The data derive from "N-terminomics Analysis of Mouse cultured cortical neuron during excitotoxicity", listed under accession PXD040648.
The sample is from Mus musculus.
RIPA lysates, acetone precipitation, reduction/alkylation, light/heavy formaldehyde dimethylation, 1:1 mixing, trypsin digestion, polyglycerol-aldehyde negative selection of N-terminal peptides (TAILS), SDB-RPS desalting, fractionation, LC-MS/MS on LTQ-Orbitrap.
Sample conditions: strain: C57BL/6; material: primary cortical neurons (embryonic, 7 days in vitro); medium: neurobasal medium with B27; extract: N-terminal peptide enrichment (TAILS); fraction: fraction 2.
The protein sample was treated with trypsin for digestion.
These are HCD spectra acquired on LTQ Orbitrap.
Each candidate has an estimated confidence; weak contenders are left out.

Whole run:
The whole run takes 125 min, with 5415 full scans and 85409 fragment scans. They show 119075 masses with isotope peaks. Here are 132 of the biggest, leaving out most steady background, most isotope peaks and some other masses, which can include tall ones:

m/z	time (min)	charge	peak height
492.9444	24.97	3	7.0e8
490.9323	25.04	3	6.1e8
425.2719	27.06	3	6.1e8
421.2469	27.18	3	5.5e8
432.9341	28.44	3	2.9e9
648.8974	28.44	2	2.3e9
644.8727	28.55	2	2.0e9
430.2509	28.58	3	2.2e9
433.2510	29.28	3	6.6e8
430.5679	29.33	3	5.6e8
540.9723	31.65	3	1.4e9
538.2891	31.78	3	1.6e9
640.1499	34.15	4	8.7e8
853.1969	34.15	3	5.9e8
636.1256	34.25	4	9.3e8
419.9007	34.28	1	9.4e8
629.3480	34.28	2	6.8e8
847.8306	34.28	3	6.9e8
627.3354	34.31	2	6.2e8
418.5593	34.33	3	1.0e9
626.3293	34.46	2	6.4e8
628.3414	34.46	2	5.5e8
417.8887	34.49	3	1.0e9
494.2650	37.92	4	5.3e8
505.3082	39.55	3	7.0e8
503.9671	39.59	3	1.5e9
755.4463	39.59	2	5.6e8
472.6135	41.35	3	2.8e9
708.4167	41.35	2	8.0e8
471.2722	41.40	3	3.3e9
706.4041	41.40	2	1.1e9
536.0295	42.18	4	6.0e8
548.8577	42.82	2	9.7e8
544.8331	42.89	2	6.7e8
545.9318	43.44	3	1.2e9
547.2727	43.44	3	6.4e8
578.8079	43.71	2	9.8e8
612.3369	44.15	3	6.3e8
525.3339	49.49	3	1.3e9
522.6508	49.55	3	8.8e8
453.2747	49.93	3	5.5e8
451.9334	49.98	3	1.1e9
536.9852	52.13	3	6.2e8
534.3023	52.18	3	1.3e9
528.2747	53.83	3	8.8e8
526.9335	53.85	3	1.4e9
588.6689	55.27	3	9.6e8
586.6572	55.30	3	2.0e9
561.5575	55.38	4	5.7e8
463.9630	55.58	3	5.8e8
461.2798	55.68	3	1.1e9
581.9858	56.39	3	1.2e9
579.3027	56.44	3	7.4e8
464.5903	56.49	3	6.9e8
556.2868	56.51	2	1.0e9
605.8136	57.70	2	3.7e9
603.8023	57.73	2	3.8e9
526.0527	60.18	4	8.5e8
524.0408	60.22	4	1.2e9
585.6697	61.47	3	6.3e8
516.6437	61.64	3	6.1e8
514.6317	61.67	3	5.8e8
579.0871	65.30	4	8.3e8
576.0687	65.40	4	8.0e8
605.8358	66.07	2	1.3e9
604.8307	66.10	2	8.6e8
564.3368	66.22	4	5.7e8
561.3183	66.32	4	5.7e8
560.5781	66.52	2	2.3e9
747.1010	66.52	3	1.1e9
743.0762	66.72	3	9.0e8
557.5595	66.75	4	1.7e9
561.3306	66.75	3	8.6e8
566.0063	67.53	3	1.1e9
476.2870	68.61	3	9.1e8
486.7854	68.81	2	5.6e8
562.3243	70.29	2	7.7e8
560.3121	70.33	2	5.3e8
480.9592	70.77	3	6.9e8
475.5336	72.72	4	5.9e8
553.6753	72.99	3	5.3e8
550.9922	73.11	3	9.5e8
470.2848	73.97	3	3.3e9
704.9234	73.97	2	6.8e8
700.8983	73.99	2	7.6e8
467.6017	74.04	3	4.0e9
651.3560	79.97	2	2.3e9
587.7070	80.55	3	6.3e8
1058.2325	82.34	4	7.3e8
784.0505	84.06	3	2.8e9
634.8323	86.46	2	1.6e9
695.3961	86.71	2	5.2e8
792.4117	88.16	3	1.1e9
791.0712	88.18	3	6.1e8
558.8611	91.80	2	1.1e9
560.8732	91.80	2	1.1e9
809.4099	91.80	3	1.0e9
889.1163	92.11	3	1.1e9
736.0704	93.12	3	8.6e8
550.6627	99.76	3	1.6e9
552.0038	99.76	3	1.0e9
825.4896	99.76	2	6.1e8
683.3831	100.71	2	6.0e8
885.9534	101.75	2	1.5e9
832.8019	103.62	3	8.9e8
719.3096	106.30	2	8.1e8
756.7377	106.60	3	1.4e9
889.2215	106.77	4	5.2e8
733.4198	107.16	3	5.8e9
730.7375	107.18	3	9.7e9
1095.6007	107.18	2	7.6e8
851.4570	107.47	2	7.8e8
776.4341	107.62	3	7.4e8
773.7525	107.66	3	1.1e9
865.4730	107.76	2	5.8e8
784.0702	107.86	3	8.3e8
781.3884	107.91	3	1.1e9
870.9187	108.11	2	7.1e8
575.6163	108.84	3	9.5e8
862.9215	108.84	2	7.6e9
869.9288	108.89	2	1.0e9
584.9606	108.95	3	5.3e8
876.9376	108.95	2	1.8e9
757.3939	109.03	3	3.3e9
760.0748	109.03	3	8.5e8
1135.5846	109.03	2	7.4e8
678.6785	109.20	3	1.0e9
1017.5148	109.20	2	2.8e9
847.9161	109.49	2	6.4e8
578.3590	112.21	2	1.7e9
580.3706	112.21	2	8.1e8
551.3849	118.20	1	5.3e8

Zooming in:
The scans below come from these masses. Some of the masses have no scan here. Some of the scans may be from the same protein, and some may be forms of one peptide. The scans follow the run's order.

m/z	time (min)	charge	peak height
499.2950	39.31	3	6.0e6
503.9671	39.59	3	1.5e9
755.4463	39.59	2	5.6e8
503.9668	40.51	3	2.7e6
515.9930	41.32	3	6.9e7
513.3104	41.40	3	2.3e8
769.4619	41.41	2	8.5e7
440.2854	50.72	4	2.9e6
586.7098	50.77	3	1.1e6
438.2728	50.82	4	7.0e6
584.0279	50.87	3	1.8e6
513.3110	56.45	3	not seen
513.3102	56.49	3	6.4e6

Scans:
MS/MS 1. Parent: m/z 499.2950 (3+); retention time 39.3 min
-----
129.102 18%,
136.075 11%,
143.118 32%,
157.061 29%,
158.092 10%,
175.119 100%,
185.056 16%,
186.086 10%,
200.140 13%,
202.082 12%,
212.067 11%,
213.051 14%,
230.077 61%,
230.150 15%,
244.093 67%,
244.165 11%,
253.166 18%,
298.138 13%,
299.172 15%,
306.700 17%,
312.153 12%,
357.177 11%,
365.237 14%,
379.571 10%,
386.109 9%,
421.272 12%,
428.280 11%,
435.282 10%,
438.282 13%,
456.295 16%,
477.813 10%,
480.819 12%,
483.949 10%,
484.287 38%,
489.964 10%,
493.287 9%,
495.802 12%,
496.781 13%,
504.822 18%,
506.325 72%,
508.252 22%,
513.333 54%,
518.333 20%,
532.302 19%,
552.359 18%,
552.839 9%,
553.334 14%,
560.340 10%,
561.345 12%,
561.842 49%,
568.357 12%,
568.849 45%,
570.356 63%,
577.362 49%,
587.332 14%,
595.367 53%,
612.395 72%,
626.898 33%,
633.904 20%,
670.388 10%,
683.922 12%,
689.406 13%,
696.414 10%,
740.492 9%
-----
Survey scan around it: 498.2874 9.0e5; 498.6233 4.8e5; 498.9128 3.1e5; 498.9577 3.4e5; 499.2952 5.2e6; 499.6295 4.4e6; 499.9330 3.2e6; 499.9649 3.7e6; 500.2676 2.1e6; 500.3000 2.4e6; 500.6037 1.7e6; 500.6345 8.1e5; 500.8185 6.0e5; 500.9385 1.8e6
Candidates, best first: unassigned

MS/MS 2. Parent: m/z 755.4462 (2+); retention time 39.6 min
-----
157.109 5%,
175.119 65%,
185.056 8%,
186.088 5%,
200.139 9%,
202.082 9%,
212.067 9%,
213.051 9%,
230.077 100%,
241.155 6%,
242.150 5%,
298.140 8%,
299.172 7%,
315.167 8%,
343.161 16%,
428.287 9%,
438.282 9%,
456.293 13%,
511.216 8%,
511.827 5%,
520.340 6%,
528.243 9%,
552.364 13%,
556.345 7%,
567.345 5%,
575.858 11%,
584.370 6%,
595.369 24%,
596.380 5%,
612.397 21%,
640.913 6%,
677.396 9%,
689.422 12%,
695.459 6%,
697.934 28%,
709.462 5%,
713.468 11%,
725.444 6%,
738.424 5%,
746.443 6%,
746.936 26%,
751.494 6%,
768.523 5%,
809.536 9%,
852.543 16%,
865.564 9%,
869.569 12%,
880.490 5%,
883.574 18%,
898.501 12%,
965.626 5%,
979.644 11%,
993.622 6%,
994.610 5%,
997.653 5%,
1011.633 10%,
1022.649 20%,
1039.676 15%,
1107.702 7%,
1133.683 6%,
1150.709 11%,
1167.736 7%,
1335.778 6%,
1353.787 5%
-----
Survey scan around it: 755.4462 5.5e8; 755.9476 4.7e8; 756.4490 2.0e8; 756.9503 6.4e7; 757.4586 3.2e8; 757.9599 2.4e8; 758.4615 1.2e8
Candidates, best first:
1) DNIQGITK(me2)PAIRR (prob. 90%)
Fragment matches: 230.077 -> b2; 175.119 -> y1; 697.934 -> y12²⁺; 746.936 -> precursor-NH3²⁺; 595.369 -> y5-NH3; 612.397 -> y5; 1022.649 -> y9-NH3; 852.543 -> y7-NH3; 343.161 -> b3; 1039.676 -> y9; 689.422 -> y12-NH3²⁺; 898.501 -> b8; 869.569 -> y7; 1150.709 -> y10-NH3; 575.858 -> y10-NH3²⁺; 438.282 -> internal PAIR; 213.051 -> b2-NH3; 202.082 -> a2; 212.067 -> b2-H2O; 528.243 -> b5; 428.287 -> internal GITK(me2); 511.216 -> b5-NH3; 315.167 -> a3; 1167.736 -> y10; 299.172 -> internal IQG; 1335.778 -> b12; 746.443 -> precursor-H2O²⁺; 751.494 -> y6-NH3; 584.370 -> y10²⁺; 640.913 -> y11²⁺; 520.340 -> y9²⁺; 880.490 -> b8-H2O; 768.523 -> y6; 242.150 -> internal IQ; 157.109 -> y1-H2O; 186.088 -> internal QG; 511.827 -> y9-NH3²⁺; 965.626 -> y8-NH3

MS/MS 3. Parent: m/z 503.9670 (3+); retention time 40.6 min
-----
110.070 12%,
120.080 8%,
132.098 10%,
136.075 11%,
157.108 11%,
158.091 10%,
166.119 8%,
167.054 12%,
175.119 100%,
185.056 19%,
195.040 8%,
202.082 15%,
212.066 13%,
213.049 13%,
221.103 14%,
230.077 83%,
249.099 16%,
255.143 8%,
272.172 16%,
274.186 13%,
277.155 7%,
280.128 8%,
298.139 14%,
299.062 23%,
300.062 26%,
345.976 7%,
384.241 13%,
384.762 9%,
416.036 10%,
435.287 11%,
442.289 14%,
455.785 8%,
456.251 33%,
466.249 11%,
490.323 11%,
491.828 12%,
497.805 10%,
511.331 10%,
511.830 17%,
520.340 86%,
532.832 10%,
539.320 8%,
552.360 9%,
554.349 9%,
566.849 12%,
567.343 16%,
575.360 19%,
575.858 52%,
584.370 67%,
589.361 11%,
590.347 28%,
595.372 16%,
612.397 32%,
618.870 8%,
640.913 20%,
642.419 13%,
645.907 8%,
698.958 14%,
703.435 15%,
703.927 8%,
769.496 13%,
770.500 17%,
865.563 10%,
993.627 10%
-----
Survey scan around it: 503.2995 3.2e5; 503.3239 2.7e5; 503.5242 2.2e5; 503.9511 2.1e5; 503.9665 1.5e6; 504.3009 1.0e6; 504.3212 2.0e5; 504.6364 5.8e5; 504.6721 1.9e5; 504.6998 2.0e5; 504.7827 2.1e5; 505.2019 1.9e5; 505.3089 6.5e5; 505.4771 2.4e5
Same neutral mass as scan 2, in a different charge state. Recurring here: that scan's b2, y1, y5, y9²⁺, y10²⁺ and y11²⁺.
Candidates, best first:
1) DNIQGITK(me2)PAIRR (prob. 90%)
Fragment matches: 175.119 -> y1; 520.340 -> y9²⁺; 230.077 -> b2; 584.370 -> y10²⁺; 575.858 -> y10-NH3²⁺; 612.397 -> y5; 590.347 -> b11²⁺; 640.913 -> y11²⁺; 575.360 -> y10-H2O²⁺; 511.830 -> y9-NH3²⁺; 595.372 -> y5-NH3; 202.082 -> a2; 212.066 -> b2-H2O; 213.049 -> b2-NH3; 491.828 -> y8²⁺; 435.287 -> y7²⁺; 157.108 -> y1-H2O; 511.331 -> y9-H2O²⁺; 158.091 -> y1-NH3; 384.762 -> y6²⁺

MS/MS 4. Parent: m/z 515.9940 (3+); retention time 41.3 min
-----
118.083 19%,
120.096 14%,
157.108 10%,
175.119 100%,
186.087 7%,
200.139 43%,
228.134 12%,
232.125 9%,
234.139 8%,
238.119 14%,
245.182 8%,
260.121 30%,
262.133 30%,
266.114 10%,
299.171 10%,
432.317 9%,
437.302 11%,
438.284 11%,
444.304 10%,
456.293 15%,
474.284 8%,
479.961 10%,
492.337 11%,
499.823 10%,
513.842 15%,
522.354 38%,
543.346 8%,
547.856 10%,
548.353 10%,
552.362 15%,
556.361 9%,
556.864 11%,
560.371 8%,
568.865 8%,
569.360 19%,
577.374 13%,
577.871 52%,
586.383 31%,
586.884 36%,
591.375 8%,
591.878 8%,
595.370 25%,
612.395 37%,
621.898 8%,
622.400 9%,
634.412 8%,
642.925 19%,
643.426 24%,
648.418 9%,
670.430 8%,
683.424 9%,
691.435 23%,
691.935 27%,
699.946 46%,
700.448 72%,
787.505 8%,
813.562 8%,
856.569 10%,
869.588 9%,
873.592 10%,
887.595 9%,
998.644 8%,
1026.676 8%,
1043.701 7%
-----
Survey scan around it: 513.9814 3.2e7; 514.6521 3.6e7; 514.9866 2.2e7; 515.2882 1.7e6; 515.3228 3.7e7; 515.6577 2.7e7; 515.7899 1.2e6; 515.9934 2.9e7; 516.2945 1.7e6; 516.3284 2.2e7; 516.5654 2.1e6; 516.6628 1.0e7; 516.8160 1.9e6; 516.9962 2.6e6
Candidates, best first:
1) (me2+4)-DNIQGITK(me2+4)PAIRR (prob. 90%)
Fragment matches: 175.119 -> y1; 700.448 -> y12²⁺ isotope; 577.871 -> y10-NH3²⁺; 699.946 -> y12²⁺; 200.139 -> internal NI-CO; 522.354 -> y9²⁺; 612.395 -> y5; 586.884 -> y10²⁺ isotope; 586.383 -> y10²⁺; 262.133 -> b2; 691.935 -> y12-NH3²⁺ isotope; 595.370 -> y5-NH3; 643.426 -> y11²⁺ isotope; 691.435 -> y12-NH3²⁺; 642.925 -> y11²⁺; 513.842 -> y9-NH3²⁺; 120.096 -> a1; 577.374 -> y10-H2O²⁺; 228.134 -> internal NI; 437.302 -> y7²⁺; 438.284 -> internal PAIR; 856.569 -> y7-NH3; 873.592 -> y7; 444.304 -> y3; 157.108 -> y1-H2O; 299.171 -> internal IQG; 634.412 -> y11-NH3²⁺; 234.139 -> a2; 1026.676 -> y9-NH3; 186.087 -> internal QG; 1043.701 -> y9

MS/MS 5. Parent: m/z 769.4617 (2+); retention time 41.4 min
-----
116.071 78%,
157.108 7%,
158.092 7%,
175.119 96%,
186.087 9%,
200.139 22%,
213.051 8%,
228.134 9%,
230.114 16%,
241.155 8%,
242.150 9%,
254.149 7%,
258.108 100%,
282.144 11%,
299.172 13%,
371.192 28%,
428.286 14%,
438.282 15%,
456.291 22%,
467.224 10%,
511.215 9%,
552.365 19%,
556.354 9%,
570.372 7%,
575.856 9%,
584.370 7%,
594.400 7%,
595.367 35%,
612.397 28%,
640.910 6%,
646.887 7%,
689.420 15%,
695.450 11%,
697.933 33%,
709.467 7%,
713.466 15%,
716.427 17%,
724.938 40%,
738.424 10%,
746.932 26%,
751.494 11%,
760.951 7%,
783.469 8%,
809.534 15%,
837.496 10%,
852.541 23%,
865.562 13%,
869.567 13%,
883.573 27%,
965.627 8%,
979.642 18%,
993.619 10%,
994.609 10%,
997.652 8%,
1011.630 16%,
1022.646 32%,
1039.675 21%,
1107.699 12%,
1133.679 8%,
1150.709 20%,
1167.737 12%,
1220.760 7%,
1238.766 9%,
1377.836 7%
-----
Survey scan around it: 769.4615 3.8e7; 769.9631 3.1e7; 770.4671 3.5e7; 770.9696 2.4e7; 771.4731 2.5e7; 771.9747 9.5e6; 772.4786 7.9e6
Relative to scan 3, the neutral mass is about 28.03 Da heavier. The peaks in common include that scan's y1, y5, y10²⁺ and y11²⁺. Moved by the same mass: that scan's b2 to 258.108.
Candidates, best first:
1) (me2)-DNIQGITK(me2)PAIRR (prob. 90%)
Fragment matches: 258.108 -> b2; 175.119 -> y1; 116.071 -> a1; 595.367 -> y5-NH3; 697.933 -> y12²⁺; 1022.646 -> y9-NH3; 371.192 -> b3; 612.397 -> y5; 852.541 -> y7-NH3; 200.139 -> internal NI-CO; 1039.675 -> y9; 1150.709 -> y10-NH3; 230.114 -> a2; 438.282 -> internal PAIR; 689.420 -> y12-NH3²⁺; 428.286 -> internal GITK(me2); 869.567 -> y7; 299.172 -> internal IQG; 1167.737 -> y10; 751.494 -> y6-NH3; 242.150 -> internal IQ; 186.087 -> internal QG; 228.134 -> internal NI; 575.856 -> y10-NH3²⁺; 965.627 -> y8-NH3; 584.370 -> y10²⁺; 158.092 -> y1-NH3; 157.108 -> y1-H2O; 760.951 -> precursor-NH3²⁺; 1377.836 -> y12-NH3; 640.910 -> y11²⁺

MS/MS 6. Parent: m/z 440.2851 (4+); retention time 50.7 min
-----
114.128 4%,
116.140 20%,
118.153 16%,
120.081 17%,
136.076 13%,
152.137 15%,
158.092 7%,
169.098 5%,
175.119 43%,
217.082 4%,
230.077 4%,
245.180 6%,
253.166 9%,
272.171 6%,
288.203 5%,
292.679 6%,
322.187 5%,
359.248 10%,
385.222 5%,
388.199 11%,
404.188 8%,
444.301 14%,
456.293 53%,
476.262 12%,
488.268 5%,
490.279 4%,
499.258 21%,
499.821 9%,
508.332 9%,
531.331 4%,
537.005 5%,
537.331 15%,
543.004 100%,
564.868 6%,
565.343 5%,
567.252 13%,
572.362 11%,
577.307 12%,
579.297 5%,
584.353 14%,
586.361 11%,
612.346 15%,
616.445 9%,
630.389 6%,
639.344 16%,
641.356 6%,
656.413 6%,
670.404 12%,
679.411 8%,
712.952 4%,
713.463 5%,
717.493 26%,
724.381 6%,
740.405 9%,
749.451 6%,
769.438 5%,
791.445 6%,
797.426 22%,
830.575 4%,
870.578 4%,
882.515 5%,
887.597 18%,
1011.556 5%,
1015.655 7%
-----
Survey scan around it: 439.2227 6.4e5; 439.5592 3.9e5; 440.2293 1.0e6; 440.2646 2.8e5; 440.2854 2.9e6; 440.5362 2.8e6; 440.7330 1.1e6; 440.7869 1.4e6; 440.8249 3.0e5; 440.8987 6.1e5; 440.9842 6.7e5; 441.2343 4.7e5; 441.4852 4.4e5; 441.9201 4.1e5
Candidates, best first:
1) (me2+4)-VLRDNIQGITK(me2+4)PAIR (prob. 90%)
Fragment matches: 543.004 -> y14³⁺; 456.293 -> y4; 175.119 -> y1; 717.493 -> y6; 887.597 -> y8; 444.301 -> y8²⁺; 670.404 -> y12-H2O²⁺; 359.248 -> y6²⁺; 616.445 -> y5; 499.821 -> y9-NH3²⁺; 508.332 -> y9²⁺; 679.411 -> y12²⁺; 158.092 -> y1-NH3; 1015.655 -> y9; 630.389 -> b5; 564.868 -> y10²⁺; 169.098 -> internal PA; 288.203 -> y2; 385.222 -> internal LRD; 230.077 -> internal DN; 870.578 -> y8-NH3; 830.575 -> y7

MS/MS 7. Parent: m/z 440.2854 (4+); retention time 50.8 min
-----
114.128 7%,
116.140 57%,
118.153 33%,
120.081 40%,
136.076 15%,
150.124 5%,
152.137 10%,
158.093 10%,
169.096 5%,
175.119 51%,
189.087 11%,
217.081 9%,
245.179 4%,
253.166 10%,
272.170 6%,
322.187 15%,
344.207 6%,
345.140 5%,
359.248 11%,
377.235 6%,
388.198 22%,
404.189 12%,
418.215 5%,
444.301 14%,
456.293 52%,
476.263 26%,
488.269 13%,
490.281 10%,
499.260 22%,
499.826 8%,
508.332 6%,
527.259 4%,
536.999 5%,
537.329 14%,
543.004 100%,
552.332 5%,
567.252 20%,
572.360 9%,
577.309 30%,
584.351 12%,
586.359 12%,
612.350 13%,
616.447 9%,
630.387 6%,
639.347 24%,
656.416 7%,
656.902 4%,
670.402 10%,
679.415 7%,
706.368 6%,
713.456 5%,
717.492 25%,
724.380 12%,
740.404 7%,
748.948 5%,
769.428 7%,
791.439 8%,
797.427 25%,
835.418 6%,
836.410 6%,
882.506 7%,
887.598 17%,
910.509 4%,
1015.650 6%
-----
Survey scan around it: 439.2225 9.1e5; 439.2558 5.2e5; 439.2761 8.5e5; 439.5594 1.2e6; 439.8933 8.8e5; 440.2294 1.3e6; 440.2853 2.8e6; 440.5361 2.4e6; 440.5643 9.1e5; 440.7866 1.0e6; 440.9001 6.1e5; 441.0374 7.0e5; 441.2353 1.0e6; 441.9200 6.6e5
Same precursor as scan 6 and at about the same time. Recurring here: that scan's y6, y6²⁺, y8, y8²⁺, y9, y9²⁺, y12²⁺ and y14³⁺.
Candidates, best first:
1) (me2+4)-VLRDNIQGITK(me2+4)PAIR (prob. 90%)
Fragment matches: 543.004 -> y14³⁺; 456.293 -> y4; 175.119 -> y1; 717.492 -> y6; 499.260 -> internal LRDN; 887.598 -> y8; 444.301 -> y8²⁺; 359.248 -> y6²⁺; 158.093 -> y1-NH3; 670.402 -> y12-H2O²⁺; 616.447 -> y5; 679.415 -> y12²⁺; 1015.650 -> y9; 508.332 -> y9²⁺; 630.387 -> b5; 748.948 -> y13-NH3²⁺

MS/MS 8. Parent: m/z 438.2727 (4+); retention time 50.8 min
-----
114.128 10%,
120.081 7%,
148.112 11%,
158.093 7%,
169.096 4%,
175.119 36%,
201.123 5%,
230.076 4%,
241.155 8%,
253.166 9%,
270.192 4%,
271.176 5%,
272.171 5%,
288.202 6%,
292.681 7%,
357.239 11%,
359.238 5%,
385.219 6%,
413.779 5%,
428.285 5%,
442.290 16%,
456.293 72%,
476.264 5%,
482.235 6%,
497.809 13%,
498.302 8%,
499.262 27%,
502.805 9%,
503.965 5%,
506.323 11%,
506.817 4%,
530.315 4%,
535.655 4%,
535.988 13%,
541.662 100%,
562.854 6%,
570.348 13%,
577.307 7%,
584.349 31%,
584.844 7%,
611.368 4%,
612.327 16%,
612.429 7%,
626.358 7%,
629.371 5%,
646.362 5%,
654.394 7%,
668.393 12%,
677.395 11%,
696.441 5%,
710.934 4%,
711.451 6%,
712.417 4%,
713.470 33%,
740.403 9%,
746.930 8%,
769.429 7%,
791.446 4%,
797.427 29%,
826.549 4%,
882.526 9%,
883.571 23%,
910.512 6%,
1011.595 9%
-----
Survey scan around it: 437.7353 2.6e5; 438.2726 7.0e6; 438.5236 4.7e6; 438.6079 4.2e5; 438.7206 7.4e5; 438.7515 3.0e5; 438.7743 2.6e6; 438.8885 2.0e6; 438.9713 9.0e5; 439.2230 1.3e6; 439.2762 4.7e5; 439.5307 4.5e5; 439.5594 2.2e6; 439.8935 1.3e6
Relative to scan 6, this peptide measures about 8.05 Da lighter. Recurring here: that scan's y1, y2 and y4.
Candidates, best first:
1) VLR(me2)DNIQGITK(me2)PAIR (prob. 85%)
2) something unlisted (prob. 15%)
Fragment matches: 456.293 -> y4; 175.119 -> y1; 713.470 -> y6; 883.571 -> y8; 442.290 -> y8²⁺; 497.809 -> y9-NH3²⁺; 668.393 -> y12-H2O²⁺; 677.395 -> y12²⁺; 506.323 -> y9²⁺; 357.239 -> y6²⁺; 612.429 -> y5; 626.358 -> b5; 158.093 -> y1-NH3; 562.854 -> y10²⁺; 288.202 -> y2; 271.176 -> y2-NH3; 428.285 -> internal GITK(me2); 413.779 -> y7²⁺; 359.238 -> y3; 696.441 -> y6-NH3; 826.549 -> y7; 270.192 -> y2-H2O; 611.368 -> y11-NH3²⁺

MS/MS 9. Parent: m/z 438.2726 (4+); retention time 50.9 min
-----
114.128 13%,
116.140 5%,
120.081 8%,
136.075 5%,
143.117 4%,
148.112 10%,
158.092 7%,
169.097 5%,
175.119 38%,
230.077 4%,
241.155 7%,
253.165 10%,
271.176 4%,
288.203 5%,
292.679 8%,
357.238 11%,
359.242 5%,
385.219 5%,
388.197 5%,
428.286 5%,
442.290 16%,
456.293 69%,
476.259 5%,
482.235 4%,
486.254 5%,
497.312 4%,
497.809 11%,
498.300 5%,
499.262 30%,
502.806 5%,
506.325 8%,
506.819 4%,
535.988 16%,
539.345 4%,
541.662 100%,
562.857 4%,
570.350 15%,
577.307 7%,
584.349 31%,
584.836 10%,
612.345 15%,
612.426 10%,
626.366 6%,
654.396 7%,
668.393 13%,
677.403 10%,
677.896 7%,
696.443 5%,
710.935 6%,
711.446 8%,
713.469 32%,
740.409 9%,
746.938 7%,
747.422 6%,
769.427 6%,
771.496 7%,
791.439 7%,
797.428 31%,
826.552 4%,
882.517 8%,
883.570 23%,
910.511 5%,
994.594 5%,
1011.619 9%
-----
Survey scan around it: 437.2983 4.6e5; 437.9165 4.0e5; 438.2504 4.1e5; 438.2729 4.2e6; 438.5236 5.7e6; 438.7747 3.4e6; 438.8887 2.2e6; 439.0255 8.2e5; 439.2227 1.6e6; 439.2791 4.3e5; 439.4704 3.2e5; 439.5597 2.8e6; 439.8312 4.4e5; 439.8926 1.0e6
Same precursor as scan 8 and at about the same time. Recurring here: that scan's y6, y6²⁺, y7, y8, y8²⁺, y9²⁺, y10²⁺ and y12²⁺.
Candidates, best first:
1) VLR(me2)DNIQGITK(me2)PAIR (prob. 85%)
2) something unlisted (prob. 15%)
Fragment matches: 456.293 -> y4; 175.119 -> y1; 713.469 -> y6; 883.570 -> y8; 442.290 -> y8²⁺; 668.393 -> y12-H2O²⁺; 357.238 -> y6²⁺; 497.809 -> y9-NH3²⁺; 612.426 -> y5; 677.403 -> y12²⁺; 1011.619 -> y9; 506.325 -> y9²⁺; 158.092 -> y1-NH3; 626.366 -> b5; 288.203 -> y2; 696.443 -> y6-NH3; 428.286 -> internal GITK(me2); 994.594 -> y9-NH3; 359.242 -> y3; 271.176 -> y2-NH3; 826.552 -> y7; 497.312 -> y9-H2O²⁺; 562.857 -> y10²⁺

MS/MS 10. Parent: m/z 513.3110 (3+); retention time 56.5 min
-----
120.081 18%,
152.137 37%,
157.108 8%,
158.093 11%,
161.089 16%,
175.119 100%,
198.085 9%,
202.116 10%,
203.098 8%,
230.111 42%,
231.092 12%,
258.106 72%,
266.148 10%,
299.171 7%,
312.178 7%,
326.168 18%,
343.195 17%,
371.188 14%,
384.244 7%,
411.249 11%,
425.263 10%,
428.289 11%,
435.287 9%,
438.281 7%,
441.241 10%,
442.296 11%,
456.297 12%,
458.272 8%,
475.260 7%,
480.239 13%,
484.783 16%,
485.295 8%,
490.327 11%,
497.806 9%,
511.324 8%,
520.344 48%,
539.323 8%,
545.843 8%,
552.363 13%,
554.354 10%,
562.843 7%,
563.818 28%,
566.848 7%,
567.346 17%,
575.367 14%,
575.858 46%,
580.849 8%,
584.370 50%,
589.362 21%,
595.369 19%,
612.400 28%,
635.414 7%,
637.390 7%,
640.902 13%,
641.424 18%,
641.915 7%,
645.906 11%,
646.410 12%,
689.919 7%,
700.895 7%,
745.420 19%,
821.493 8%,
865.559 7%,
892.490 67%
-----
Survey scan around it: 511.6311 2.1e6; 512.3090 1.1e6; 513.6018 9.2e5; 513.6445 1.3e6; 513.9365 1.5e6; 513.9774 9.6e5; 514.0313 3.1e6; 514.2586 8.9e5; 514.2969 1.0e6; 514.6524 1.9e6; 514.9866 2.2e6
The same neutral mass as scan 5, at another charge, but 15 min later. Recurring here: that scan's b2, b3, y1, y5, y10²⁺ and y11²⁺.
Candidates, best first:
1) (me2)-DNIQGITK(me2)PAIRR (prob. 90%)
Fragment matches: 175.119 -> y1; 258.106 -> b2; 584.370 -> y10²⁺; 520.344 -> y9²⁺; 575.858 -> y10-NH3²⁺; 230.111 -> a2; 612.400 -> y5; 595.369 -> y5-NH3; 343.195 -> a3; 371.188 -> b3; 575.367 -> y10-H2O²⁺; 640.902 -> y11²⁺; 428.289 -> internal GITK(me2); 158.093 -> y1-NH3; 435.287 -> y7²⁺; 157.108 -> y1-H2O; 299.171 -> internal IQG; 438.281 -> internal PAIR

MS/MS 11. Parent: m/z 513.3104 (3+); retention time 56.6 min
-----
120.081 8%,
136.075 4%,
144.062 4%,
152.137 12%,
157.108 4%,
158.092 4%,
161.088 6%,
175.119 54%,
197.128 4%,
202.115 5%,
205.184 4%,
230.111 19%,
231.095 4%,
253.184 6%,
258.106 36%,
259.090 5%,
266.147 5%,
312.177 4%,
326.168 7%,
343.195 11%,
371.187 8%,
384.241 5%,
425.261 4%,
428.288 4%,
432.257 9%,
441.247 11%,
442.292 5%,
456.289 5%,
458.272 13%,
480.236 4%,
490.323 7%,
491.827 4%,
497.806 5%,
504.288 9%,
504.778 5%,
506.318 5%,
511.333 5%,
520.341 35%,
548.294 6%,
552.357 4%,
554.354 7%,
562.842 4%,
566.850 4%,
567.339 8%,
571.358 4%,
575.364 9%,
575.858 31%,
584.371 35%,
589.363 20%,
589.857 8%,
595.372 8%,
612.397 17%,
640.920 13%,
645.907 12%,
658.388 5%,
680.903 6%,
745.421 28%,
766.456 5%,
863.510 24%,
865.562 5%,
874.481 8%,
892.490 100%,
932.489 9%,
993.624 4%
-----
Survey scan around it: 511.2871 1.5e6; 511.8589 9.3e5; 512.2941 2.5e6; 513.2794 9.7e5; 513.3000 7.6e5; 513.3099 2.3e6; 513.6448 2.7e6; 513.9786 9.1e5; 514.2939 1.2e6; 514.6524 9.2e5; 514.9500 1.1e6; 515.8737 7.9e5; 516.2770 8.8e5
Same neutral mass as scan 5, at another charge, but 15 min later. Recurring here: scan 5's b2, b3, y1, y5, y10²⁺ and y11²⁺.
Candidates, best first:
1) (me2)-DNIQGITK(me2)PAIRR (prob. 90%)
Fragment matches: 175.119 -> y1; 258.106 -> b2; 520.341 -> y9²⁺; 584.371 -> y10²⁺; 575.858 -> y10-NH3²⁺; 230.111 -> a2; 612.397 -> y5; 640.920 -> y11²⁺; 343.195 -> a3; 575.364 -> y10-H2O²⁺; 371.187 -> b3; 595.372 -> y5-NH3; 511.333 -> y9-H2O²⁺; 158.092 -> y1-NH3; 428.288 -> internal GITK(me2); 157.108 -> y1-H2O; 491.827 -> y8²⁺

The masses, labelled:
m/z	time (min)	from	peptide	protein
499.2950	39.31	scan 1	not assigned	-
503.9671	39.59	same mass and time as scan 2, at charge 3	DNIQGITK(me2)PAIRR	H4c1
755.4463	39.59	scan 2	DNIQGITK(me2)PAIRR	H4c1
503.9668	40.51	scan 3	DNIQGITK(me2)PAIRR	H4c1
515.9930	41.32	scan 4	(me2+4)-DNIQGITK(me2+4)PAIRR	H4c1
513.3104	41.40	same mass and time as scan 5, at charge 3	(me2)-DNIQGITK(me2)PAIRR	H4c1
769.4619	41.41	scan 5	(me2)-DNIQGITK(me2)PAIRR	H4c1
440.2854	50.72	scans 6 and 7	(me2+4)-VLRDNIQGITK(me2+4)PAIR	H4c1
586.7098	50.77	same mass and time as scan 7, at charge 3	(me2+4)-VLRDNIQGITK(me2+4)PAIR	H4c1
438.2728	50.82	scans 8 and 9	VLR(me2)DNIQGITK(me2)PAIR	H4c1
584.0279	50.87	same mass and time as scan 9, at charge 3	VLR(me2)DNIQGITK(me2)PAIR	H4c1
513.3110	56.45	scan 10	(me2)-DNIQGITK(me2)PAIRR	H4c1
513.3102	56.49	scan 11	(me2)-DNIQGITK(me2)PAIRR	H4c1

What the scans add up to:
- Scans 2, 3, 4, 5, 6, 7, 8, 9, 10 and 11: 2 peptides of Histone H4 (H4c1, P62806). These scans cover residues 22-37 of its 103 residues.